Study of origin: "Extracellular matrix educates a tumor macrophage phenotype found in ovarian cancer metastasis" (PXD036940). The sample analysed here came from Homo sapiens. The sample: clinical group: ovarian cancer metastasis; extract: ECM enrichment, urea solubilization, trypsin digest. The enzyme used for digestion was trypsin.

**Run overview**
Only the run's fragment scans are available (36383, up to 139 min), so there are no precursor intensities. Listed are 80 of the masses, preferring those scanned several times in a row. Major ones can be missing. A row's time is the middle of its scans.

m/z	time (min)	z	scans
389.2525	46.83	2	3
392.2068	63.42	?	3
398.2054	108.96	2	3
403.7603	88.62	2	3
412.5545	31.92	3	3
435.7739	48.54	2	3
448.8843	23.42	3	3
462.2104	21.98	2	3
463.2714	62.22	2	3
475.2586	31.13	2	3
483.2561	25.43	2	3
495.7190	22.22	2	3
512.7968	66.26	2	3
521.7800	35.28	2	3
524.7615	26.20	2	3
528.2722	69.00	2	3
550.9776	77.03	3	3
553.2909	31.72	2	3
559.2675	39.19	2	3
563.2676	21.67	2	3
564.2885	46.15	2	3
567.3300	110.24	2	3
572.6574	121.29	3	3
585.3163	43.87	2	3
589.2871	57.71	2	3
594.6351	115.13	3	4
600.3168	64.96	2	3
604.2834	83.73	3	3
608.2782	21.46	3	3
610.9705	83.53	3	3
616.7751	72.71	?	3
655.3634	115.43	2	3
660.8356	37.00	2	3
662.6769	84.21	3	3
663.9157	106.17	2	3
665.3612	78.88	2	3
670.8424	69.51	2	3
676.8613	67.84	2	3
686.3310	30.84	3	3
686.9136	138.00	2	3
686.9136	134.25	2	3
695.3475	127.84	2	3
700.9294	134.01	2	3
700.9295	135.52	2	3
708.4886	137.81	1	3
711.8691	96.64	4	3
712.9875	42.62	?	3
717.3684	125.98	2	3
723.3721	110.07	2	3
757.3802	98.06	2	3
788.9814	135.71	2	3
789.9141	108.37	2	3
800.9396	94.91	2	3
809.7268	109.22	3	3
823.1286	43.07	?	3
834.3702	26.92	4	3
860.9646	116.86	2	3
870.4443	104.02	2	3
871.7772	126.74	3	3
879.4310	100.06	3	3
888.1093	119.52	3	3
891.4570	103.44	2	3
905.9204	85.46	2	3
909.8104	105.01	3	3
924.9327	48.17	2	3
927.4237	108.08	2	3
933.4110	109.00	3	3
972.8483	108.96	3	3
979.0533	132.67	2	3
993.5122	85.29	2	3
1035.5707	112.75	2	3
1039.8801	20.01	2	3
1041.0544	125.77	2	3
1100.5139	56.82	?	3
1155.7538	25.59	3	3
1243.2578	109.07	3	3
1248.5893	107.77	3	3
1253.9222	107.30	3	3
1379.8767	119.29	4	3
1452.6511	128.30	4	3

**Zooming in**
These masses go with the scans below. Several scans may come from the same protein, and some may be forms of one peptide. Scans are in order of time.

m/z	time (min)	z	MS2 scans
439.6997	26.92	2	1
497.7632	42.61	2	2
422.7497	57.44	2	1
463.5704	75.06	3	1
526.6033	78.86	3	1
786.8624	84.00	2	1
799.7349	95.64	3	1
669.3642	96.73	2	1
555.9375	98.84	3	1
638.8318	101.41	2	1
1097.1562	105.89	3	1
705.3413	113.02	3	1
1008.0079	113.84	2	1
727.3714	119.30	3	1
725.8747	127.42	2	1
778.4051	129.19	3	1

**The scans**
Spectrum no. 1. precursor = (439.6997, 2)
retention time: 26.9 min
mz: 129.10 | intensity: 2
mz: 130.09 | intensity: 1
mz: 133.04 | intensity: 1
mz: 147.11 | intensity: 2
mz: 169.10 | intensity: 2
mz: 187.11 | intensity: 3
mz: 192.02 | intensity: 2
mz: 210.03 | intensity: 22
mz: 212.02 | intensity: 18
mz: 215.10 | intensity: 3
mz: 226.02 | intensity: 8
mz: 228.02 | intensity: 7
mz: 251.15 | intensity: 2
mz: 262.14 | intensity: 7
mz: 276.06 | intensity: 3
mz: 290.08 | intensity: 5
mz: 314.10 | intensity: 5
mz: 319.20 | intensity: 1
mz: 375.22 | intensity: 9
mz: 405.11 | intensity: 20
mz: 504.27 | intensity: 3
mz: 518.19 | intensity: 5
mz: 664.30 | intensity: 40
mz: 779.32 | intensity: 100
Suggested sequence: VDC(cam)EIDK
Conf.: near certain, 99%
Not ruled out: none found
Source protein: Collagen alpha-6(VI) chain (COL6A6, A6NMZ7)
What each peak is: 129.10 (y1-H2O); 130.09 (y1-NH3); 133.04 (immonium C(cam)); 147.11 (y1); 187.11 (a2); 215.10 (b2); 262.14 (y2); 276.06 (int DC(cam)); 290.08 (int C(cam)E); 375.22 (y3); 405.11 (int DC(cam)E); 504.27 (y4); 518.19 (int DC(cam)EI); 664.30 (y5); 779.32 (y6)

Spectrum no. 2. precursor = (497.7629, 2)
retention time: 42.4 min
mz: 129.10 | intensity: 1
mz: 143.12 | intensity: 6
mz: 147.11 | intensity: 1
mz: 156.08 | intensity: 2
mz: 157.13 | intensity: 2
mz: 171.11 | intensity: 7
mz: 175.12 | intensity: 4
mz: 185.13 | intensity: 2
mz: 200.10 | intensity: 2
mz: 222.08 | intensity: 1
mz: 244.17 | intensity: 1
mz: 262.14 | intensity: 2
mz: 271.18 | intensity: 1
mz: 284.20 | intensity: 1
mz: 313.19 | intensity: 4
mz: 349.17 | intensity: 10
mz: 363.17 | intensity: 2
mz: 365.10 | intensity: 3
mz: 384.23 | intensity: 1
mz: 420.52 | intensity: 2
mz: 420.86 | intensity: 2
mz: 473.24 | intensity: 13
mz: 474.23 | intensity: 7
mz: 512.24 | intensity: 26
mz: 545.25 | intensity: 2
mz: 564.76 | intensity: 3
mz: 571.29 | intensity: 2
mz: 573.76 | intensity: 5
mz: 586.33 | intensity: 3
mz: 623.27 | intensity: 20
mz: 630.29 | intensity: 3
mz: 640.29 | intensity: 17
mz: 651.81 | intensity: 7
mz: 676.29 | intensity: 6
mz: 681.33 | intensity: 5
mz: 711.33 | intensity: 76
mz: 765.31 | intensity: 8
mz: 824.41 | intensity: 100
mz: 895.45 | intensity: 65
Suggested sequence: VALAQYSDK
Conf.: near certain, 99%
Not ruled out: none found
Source protein: Collagen alpha-6(VI) chain (COL6A6, A6NMZ7)
What each peak is: 129.10 (y1-H2O); 143.12 (a2); 147.11 (y1); 157.13 (int AL-CO); 171.11 (b2); 185.13 (int AL); 200.10 (int AQ); 262.14 (y2); 284.20 (b3); 313.19 (int LAQ); 349.17 (y3); 363.17 (int AQY); 384.23 (int ALAQ); 512.24 (y4); 623.27 (y5-NH3); 640.29 (y5); 711.33 (y6); 824.41 (y7); 895.45 (y8)

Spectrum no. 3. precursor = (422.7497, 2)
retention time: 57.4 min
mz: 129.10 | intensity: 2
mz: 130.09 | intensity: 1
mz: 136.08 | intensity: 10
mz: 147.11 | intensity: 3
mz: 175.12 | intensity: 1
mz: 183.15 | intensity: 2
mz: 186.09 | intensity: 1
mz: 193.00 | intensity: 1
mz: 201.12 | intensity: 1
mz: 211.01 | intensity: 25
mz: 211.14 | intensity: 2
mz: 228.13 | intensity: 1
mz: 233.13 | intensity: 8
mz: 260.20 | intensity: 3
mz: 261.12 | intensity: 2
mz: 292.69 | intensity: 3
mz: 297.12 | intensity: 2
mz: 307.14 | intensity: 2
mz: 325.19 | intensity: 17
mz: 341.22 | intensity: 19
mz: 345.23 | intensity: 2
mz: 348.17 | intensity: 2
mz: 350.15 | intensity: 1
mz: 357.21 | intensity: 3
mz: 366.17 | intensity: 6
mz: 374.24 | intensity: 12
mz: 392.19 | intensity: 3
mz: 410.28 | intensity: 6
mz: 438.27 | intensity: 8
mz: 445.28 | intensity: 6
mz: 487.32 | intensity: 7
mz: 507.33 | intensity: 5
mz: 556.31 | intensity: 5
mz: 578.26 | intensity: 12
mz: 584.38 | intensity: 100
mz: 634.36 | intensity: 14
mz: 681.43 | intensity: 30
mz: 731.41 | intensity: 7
Suggested sequence: YPPINLK
Conf.: near certain, 99%
Not ruled out: none found
Source protein: Collagen alpha-6(VI) chain (COL6A6, A6NMZ7)
What each peak is: 129.10 (y1-H2O); 130.09 (y1-NH3); 136.08 (immonium Y); 147.11 (y1); 183.15 (int PI-CO); 211.14 (int PI); 228.13 (int IN); 233.13 (a2); 260.20 (y2); 261.12 (b2); 292.69 (y5 2+); 325.19 (int PIN); 341.22 (y6 2+); 357.21 (y3-NH3); 374.24 (y3); 438.27 (int PINL); 487.32 (y4); 584.38 (y5); 681.43 (y6)

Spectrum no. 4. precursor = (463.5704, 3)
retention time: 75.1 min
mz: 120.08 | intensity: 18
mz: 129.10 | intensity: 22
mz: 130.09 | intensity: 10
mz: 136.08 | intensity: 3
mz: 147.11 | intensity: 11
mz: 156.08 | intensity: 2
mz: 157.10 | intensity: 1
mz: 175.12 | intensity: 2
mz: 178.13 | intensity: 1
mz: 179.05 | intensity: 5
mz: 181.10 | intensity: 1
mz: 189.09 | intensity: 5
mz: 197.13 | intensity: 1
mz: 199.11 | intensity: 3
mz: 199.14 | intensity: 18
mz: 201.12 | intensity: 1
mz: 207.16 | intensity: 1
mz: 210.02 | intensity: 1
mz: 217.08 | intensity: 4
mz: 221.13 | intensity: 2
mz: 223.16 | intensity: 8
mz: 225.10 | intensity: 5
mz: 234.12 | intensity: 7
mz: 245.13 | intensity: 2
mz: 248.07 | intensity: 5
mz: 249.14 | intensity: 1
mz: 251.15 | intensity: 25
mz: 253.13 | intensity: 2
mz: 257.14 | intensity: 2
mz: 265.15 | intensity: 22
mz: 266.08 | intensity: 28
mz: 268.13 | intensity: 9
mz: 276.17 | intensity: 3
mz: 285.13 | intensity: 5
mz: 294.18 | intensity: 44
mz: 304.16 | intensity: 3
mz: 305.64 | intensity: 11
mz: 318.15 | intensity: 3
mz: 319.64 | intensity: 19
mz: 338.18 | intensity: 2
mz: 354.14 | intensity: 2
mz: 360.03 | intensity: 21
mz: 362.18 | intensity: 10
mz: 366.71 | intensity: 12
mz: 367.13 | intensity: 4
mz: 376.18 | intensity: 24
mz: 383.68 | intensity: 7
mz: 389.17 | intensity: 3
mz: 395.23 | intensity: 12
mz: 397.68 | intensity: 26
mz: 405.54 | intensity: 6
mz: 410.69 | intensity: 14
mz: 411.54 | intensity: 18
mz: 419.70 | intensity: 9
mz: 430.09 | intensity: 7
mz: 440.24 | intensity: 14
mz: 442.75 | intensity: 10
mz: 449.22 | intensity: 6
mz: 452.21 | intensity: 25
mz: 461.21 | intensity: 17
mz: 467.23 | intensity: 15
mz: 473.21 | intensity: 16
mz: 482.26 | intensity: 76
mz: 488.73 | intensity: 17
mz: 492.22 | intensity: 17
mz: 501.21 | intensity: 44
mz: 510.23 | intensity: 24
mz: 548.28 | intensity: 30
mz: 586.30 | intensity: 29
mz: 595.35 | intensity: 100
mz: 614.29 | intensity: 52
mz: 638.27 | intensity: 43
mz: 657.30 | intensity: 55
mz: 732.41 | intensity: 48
Suggested sequence: (carb)-LHSEFHLSTFK
Conf.: likely, 65%
Not ruled out: none found
Source protein: Collagen alpha-6(VI) chain (COL6A6, A6NMZ7), if the peptide is right
What each peak is: 120.08 (immonium F); 129.10 (a1); 130.09 (y1-NH3); 147.11 (y1); 157.10 (b1); 189.09 (int ST); 201.12 (int LS); 217.08 (int SE); 223.16 (int HL-CO); 225.10 (int HS); 251.15 (int HL); 257.14 (int FH-CO); 276.17 (y2-H2O); 285.13 (int FH); 338.18 (int HLS); 354.14 (int HSE); 366.71 (y6 2+); 395.23 (y3); 397.68 (b6 2+); 411.54 (y10 3+); 440.24 (y7 2+); 482.26 (y4); 488.73 (b8-H2O 2+); 492.22 (b4-H2O); 501.21 (int HSEF); 510.23 (b4); 548.28 (y9 2+); 595.35 (y5); 657.30 (b5); 732.41 (y6)

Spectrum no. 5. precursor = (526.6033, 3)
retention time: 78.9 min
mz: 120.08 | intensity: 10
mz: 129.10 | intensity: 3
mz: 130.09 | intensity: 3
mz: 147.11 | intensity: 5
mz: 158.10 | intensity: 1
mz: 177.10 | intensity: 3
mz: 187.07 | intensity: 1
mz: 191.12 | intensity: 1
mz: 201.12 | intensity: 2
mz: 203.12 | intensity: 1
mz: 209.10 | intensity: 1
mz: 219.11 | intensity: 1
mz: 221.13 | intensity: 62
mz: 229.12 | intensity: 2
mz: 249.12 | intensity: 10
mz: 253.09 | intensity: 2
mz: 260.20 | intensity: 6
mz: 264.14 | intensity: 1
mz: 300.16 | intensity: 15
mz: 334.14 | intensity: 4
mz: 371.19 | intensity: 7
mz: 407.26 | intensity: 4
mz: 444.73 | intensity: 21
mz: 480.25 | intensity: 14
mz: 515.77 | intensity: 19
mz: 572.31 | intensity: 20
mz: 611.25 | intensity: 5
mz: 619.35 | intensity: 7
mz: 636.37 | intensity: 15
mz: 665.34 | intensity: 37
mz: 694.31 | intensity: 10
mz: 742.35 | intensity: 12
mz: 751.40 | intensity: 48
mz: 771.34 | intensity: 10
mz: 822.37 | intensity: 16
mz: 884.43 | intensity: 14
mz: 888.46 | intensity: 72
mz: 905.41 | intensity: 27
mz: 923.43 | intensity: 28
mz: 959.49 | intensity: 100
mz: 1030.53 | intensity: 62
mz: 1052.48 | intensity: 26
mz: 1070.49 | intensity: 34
Suggested sequence: TFADLAAHN(deam)QTFLK
Conf.: very likely, 95%
Not ruled out: none found
Source protein: Collagen alpha-6(VI) chain (COL6A6, A6NMZ7)
What each peak is: 120.08 (immonium F); 129.10 (y1-H2O); 130.09 (y1-NH3); 147.11 (y1); 187.07 (int AD); 191.12 (int FA-CO); 201.12 (int DL-CO); 209.10 (int AH); 219.11 (int FA); 221.13 (a2); 229.12 (int DL); 249.12 (b2); 253.09 (int HN(deam)); 260.20 (y2); 300.16 (int ADL); 334.14 (int FAD); 371.19 (int ADLA); 407.26 (y3); 444.73 (y7 2+); 480.25 (y8 2+); 515.77 (y9 2+); 572.31 (y10 2+); 619.35 (y5-NH3); 636.37 (y5); 665.34 (y12 2+); 751.40 (y6); 888.46 (y7); 959.49 (y8); 1030.53 (y9); 1052.48 (b10-H2O); 1070.49 (b10)

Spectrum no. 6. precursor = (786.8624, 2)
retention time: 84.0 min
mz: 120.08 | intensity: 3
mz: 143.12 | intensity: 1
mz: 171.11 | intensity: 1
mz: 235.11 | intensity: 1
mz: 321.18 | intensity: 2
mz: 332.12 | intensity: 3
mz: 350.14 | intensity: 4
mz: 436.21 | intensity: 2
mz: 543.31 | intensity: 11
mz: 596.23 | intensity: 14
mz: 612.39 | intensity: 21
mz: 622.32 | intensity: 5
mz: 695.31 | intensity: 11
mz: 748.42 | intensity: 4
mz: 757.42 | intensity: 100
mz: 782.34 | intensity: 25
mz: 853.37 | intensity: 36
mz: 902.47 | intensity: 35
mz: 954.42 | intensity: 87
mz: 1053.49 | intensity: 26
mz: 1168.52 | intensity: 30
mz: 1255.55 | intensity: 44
Suggested sequence: GIFSDVTASVC(cam)N(deam)SSK
Conf.: near certain, 99%
Not ruled out: none found
Source protein: Collagen alpha-6(VI) chain (COL6A6, A6NMZ7)
What each peak is: 120.08 (immonium F); 143.12 (a2); 171.11 (b2); 235.11 (int FS); 321.18 (y3); 332.12 (int FSD-H2O); 350.14 (int FSD); 436.21 (y4); 596.23 (y5); 695.31 (y6); 782.34 (y7); 853.37 (y8); 954.42 (y9); 1053.49 (y10); 1168.52 (y11); 1255.55 (y12)

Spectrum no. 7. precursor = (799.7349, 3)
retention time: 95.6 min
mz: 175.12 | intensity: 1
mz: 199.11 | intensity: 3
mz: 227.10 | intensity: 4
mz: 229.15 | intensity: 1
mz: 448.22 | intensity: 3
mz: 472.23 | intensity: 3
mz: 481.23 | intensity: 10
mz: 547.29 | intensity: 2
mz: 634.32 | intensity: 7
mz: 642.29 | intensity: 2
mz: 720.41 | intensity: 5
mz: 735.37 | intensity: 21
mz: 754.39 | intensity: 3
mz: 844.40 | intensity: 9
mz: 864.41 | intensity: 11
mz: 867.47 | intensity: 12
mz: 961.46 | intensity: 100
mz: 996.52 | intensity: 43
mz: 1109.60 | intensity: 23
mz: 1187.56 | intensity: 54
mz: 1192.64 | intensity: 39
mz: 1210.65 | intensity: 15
Suggested sequence: LGALLDHFEITPEPETSVTGDR
Conf.: near certain, 99%
Not ruled out: none found
Source protein: Collagen alpha-6(VI) chain (COL6A6, A6NMZ7)
What each peak is: 175.12 (y1); 199.11 (int TP); 227.10 (int PE); 448.22 (y4); 472.23 (y9-H2O 2+); 481.23 (y9 2+); 547.29 (y5); 634.32 (y6); 720.41 (b7); 735.37 (y7); 864.41 (y8); 867.47 (b8); 961.46 (y9); 996.52 (b9); 1109.60 (b10); 1187.56 (y11); 1192.64 (b11-H2O); 1210.65 (b11)

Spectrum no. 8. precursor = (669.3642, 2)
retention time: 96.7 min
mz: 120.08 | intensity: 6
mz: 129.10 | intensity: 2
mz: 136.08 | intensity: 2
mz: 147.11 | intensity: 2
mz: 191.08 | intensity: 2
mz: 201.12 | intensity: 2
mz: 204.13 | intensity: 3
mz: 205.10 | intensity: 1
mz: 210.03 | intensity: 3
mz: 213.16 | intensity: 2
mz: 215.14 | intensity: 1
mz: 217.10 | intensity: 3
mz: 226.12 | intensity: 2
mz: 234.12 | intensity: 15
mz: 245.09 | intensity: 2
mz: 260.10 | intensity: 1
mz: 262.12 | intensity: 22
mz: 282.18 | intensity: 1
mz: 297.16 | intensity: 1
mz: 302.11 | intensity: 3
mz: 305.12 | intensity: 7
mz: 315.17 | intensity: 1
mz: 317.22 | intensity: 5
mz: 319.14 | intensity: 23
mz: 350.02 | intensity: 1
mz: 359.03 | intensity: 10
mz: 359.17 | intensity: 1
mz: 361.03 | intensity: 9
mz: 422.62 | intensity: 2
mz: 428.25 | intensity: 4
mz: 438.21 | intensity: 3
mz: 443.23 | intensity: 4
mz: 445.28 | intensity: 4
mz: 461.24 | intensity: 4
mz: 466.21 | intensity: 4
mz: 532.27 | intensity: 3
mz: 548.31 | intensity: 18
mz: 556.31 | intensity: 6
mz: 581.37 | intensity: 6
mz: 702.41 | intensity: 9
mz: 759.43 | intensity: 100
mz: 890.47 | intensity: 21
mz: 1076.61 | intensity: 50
Suggested sequence: NFGFIGGSLQIGK
Conf.: near certain, 99%
Not ruled out: none found
Source protein: Collagen alpha-6(VI) chain (COL6A6, A6NMZ7)
What each peak is: 120.08 (immonium F); 129.10 (y1-H2O); 147.11 (y1); 201.12 (int SL); 204.13 (y2); 205.10 (int FG); 234.12 (a2); 245.09 (b2-NH3); 262.12 (b2); 302.11 (b3-NH3); 315.17 (int IGGS); 317.22 (y3); 319.14 (b3); 428.25 (y4-NH3); 438.21 (a4); 445.28 (y4); 466.21 (b4); 702.41 (y7); 759.43 (y8); 1076.61 (y11)

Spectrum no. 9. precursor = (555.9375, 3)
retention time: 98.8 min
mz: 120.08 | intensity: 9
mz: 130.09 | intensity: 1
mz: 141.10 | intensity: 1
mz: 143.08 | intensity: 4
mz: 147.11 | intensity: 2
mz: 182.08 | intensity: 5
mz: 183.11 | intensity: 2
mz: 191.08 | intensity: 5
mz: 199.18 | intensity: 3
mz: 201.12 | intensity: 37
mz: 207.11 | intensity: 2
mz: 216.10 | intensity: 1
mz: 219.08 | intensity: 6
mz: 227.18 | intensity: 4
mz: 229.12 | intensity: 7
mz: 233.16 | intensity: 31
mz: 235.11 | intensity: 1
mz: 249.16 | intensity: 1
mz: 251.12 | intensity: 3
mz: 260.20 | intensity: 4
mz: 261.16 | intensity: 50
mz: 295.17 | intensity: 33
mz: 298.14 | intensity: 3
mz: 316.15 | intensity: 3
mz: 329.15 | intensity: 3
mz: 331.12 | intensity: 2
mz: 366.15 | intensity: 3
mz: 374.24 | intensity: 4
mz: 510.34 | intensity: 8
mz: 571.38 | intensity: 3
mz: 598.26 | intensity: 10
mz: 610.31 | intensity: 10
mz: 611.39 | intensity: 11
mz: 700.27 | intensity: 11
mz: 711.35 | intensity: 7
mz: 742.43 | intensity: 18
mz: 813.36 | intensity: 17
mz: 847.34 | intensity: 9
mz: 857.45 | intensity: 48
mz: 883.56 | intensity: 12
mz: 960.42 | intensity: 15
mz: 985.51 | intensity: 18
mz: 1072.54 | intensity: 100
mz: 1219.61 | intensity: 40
Suggested sequence: DLSMFSQN(deam)MTHIIK
Conf.: very likely, 95%
Not ruled out: none found
Source protein: Collagen alpha-6(VI) chain (COL6A6, A6NMZ7)
What each peak is: 120.08 (immonium F); 130.09 (y1-NH3); 147.11 (y1); 191.08 (int SM-CO); 199.18 (int II-CO); 201.12 (a2); 207.11 (int FS-CO); 216.10 (int SQ); 219.08 (int SM); 227.18 (int II); 229.12 (b2); 235.11 (int FS); 260.20 (y2); 298.14 (b3-H2O); 316.15 (b3); 331.12 (int SQN(deam)); 366.15 (int SMF); 510.34 (y4); 610.31 (y10 2+); 611.39 (y5); 742.43 (y6); 857.45 (y7); 985.51 (y8); 1072.54 (y9); 1219.61 (y10)

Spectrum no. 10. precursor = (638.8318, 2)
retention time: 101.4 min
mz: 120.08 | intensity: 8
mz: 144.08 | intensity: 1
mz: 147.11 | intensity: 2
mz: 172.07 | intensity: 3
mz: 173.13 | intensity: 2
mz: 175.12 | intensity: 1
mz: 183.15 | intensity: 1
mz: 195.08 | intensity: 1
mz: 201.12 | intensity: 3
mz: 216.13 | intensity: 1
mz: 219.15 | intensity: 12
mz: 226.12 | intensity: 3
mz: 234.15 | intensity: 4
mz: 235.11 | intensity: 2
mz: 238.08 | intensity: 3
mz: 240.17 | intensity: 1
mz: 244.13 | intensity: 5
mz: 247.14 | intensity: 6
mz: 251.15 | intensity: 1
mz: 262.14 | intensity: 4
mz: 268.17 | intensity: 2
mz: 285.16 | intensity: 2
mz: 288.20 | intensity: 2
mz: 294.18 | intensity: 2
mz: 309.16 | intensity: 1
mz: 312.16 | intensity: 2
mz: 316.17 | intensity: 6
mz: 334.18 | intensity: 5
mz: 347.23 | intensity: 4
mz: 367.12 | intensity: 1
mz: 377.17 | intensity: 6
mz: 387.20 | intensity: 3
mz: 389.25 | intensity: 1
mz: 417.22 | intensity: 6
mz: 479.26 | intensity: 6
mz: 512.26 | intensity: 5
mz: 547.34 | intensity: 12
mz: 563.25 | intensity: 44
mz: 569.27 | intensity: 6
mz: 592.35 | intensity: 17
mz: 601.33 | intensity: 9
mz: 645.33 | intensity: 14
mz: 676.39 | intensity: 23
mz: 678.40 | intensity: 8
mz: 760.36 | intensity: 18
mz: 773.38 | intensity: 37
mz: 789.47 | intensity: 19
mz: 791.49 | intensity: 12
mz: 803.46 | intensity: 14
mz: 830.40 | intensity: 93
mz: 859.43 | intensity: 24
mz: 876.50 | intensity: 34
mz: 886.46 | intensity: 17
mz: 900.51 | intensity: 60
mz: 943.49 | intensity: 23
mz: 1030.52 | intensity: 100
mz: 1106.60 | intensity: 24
Suggested sequence: VFSLGPIWDDK
Conf.: near certain, 99%
Not ruled out: none found
Source protein: Collagen alpha-6(VI) chain (COL6A6, A6NMZ7)
What each peak is: 120.08 (immonium F); 147.11 (y1); 173.13 (int SL-CO); 201.12 (int SL); 219.15 (a2); 235.11 (int FS); 244.13 (y2-H2O); 247.14 (b2); 262.14 (y2); 268.17 (int LGP); 316.17 (b3-H2O); 334.18 (b3); 377.17 (y3); 387.20 (y6 2+); 563.25 (y4); 601.33 (b6); 773.38 (y6); 830.40 (y7); 943.49 (y8); 1030.52 (y9)

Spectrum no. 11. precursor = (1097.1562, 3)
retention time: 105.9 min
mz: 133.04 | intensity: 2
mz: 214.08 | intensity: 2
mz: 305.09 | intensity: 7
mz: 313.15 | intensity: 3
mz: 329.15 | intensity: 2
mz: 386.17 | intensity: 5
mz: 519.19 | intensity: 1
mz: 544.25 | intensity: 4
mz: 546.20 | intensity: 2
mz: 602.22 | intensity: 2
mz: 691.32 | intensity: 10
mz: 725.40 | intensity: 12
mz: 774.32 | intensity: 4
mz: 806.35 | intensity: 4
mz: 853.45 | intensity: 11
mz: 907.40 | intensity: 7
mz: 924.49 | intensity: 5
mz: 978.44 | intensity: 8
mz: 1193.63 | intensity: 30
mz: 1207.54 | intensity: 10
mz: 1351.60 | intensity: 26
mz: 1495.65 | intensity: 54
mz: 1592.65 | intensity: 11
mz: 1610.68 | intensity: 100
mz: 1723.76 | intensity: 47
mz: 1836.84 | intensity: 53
Suggested sequence: SGC(cam)VDTEEADIYLLIDGSGSTQATDFHEMK
Conf.: very likely, 90%
Not ruled out: none found
Source protein: Collagen alpha-6(VI) chain (COL6A6, A6NMZ7)
What each peak is: 133.04 (immonium C(cam)); 305.09 (b3); 519.19 (b5); 544.25 (y4); 602.22 (b6-H2O); 691.32 (y5); 806.35 (y6); 907.40 (y7); 978.44 (y8); 1207.54 (y10); 1351.60 (y12); 1495.65 (y14); 1592.65 (y15-H2O); 1610.68 (y15); 1723.76 (y16); 1836.84 (y17)

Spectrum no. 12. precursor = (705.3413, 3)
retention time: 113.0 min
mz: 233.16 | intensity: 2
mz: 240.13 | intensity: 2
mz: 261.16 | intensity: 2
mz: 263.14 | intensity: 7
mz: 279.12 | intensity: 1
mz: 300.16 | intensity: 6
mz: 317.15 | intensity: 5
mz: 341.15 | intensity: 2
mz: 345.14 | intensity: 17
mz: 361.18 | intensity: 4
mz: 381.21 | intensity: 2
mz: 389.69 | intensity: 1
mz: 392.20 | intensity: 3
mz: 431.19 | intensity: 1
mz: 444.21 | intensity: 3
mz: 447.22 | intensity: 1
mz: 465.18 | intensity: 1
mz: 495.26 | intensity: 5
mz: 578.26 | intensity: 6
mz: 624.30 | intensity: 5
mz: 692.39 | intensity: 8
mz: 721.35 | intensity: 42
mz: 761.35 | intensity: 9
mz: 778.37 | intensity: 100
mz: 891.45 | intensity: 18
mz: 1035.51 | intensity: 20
Suggested sequence: ADIMFLVDSSGSIGPENFSK
Conf.: near certain, 99%
Not ruled out: none found
Source protein: Collagen alpha-6(VI) chain (COL6A6, A6NMZ7)
What each peak is: 233.16 (int FL-CO); 261.16 (int FL); 279.12 (int MF); 300.16 (b3); 341.15 (int PEN); 361.18 (y6 2+); 381.21 (y3); 389.69 (y7 2+); 392.20 (int IMF); 431.19 (b4); 495.26 (y4); 578.26 (b5); 624.30 (y5); 721.35 (y6); 761.35 (y7-NH3); 778.37 (y7); 891.45 (y8); 1035.51 (y10)

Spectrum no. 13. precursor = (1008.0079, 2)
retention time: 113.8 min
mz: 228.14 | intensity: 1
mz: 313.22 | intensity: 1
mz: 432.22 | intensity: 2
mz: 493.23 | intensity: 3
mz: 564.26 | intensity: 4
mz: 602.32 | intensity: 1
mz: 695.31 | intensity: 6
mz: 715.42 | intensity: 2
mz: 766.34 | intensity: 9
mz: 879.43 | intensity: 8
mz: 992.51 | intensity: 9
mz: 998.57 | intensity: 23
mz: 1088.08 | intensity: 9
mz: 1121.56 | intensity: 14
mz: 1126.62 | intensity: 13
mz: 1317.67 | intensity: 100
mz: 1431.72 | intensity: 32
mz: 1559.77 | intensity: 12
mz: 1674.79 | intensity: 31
Suggested sequence: AVGIDGANPVELLAMAGSSDK
Conf.: near certain, 99%
Not ruled out: none found
Source protein: Collagen alpha-6(VI) chain (COL6A6, A6NMZ7)
What each peak is: 228.14 (b3); 493.23 (y5); 564.26 (y6); 695.31 (y7); 766.34 (y8); 879.43 (y9); 992.51 (y10); 1121.56 (y11); 1317.67 (y13); 1431.72 (y14); 1559.77 (y16); 1674.79 (y17)

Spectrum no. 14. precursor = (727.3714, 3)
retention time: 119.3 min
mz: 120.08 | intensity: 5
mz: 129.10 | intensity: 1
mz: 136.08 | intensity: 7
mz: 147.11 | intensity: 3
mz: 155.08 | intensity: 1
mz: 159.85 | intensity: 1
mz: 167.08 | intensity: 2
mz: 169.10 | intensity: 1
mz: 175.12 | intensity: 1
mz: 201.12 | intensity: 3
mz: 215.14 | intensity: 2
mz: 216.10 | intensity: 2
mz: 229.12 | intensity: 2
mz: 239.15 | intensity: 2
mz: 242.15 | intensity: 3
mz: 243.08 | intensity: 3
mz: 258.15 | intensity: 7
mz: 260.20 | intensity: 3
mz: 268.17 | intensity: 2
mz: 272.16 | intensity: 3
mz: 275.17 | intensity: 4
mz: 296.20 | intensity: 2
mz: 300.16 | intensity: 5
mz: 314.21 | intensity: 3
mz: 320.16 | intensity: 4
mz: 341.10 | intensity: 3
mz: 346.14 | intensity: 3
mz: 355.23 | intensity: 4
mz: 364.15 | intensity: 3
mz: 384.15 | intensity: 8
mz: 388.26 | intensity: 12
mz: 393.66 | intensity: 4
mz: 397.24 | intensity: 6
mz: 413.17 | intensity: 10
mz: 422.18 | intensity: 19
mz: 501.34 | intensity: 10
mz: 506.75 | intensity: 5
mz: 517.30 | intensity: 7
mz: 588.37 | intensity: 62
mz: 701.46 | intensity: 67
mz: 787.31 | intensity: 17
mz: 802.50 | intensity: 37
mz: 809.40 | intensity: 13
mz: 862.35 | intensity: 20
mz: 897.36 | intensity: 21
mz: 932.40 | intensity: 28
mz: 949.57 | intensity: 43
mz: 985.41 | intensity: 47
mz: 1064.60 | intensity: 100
Suggested sequence: QMGGNTNTGAALN(deam)FTLSLLQK
Conf.: very likely, 90%
Not ruled out: none found
Source protein: Collagen alpha-6(VI) chain (COL6A6, A6NMZ7)
What each peak is: 120.08 (immonium F); 129.10 (y1-H2O); 147.11 (y1); 201.12 (int LS); 215.14 (int TL); 216.10 (int NT); 229.12 (int LN(deam)); 242.15 (int LQ); 243.08 (b2-NH3); 258.15 (y2-NH3); 275.17 (y2); 296.20 (int LSL-H2O); 300.16 (int ALN(deam)); 314.21 (int LSL); 346.14 (int N(deam)FT-H2O); 355.23 (int LLQ); 364.15 (int N(deam)FT); 388.26 (y3); 501.34 (y4); 588.37 (y5); 701.46 (y6); 787.31 (b8-NH3); 802.50 (y7); 932.40 (b10); 949.57 (y8); 985.41 (b11-H2O); 1064.60 (y9)

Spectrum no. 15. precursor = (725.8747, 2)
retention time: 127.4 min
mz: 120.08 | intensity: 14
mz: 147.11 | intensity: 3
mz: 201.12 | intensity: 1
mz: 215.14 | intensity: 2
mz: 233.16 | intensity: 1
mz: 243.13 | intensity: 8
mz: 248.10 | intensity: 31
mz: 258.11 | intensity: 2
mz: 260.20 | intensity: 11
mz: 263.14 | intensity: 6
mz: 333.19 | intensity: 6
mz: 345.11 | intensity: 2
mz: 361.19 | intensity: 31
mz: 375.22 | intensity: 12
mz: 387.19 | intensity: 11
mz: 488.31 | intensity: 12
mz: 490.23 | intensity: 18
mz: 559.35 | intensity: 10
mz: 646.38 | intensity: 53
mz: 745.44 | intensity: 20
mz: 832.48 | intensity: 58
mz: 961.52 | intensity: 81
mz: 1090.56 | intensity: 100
Suggested sequence: (carb)-GFLEESVSALDIK
Conf.: very likely, 85%
Not ruled out: none found
Source protein: Collagen alpha-6(VI) chain (COL6A6, A6NMZ7)
What each peak is: 120.08 (immonium F); 147.11 (y1); 215.14 (int LE-CO); 243.13 (int LE); 248.10 (b2); 260.20 (y2); 333.19 (a3); 361.19 (b3); 375.22 (y3); 387.19 (int SALD); 488.31 (y4); 490.23 (b4); 559.35 (y5); 646.38 (y6); 745.44 (y7); 832.48 (y8); 961.52 (y9); 1090.56 (y10)

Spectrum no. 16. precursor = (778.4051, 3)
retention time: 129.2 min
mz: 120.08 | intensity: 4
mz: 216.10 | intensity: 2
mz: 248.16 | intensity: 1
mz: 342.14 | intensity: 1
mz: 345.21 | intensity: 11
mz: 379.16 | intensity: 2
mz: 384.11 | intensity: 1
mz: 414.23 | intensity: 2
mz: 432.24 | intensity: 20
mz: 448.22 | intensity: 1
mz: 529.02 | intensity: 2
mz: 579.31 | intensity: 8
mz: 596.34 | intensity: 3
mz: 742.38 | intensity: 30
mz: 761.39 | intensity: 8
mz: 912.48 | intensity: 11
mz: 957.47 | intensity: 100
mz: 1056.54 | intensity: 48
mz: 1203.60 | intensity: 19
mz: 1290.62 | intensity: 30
Suggested sequence: IGQTTLTGSALSFVSQYFSPTK
Conf.: very likely, 90%
Not ruled out: none found
Source protein: Collagen alpha-6(VI) chain (COL6A6, A6NMZ7)
What each peak is: 120.08 (immonium F); 216.10 (int SQ); 248.16 (y2); 345.21 (y3); 379.16 (int SQY); 414.23 (y4-H2O); 432.24 (y4); 579.31 (y5); 596.34 (b6-H2O); 742.38 (y6); 912.48 (b10-H2O); 957.47 (y8); 1056.54 (y9); 1203.60 (y10)

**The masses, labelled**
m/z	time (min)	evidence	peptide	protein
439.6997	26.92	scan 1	VDC(cam)EIDK	COL6A6
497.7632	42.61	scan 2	VALAQYSDK	COL6A6
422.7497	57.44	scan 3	YPPINLK	COL6A6
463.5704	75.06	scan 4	(carb)-LHSEFHLSTFK (uncertain)	COL6A6, if the peptide is right
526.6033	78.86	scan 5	TFADLAAHN(deam)QTFLK	COL6A6
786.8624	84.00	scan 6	GIFSDVTASVC(cam)N(deam)SSK	COL6A6
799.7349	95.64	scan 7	LGALLDHFEITPEPETSVTGDR	COL6A6
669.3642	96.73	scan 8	NFGFIGGSLQIGK	COL6A6
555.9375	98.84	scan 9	DLSMFSQN(deam)MTHIIK	COL6A6
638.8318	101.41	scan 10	VFSLGPIWDDK	COL6A6
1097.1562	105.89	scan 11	SGC(cam)VDTEEADIYLLIDGSGSTQATDFHEMK	COL6A6
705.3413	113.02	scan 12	ADIMFLVDSSGSIGPENFSK	COL6A6
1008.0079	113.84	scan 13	AVGIDGANPVELLAMAGSSDK	COL6A6
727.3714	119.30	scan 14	QMGGNTNTGAALN(deam)FTLSLLQK	COL6A6
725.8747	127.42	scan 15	(carb)-GFLEESVSALDIK	COL6A6
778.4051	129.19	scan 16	IGQTTLTGSALSFVSQYFSPTK	COL6A6

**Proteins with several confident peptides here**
- Scans 1, 2, 3, 5, 6, 7, 8, 9, 10, 11, 12, 13, 14, 15 and 16: 15 peptides of Collagen alpha-6(VI) chain (COL6A6, A6NMZ7). These scans cover residues 66-74, 97-109, 191-204, 250-262, 392-405, 427-456, 508-528, 621-640, 695-716, 945-965, 977-998, 1988-2009, 2117-2127 and 2173-2179 of its 2263 residues. Scan 4 may belong here too.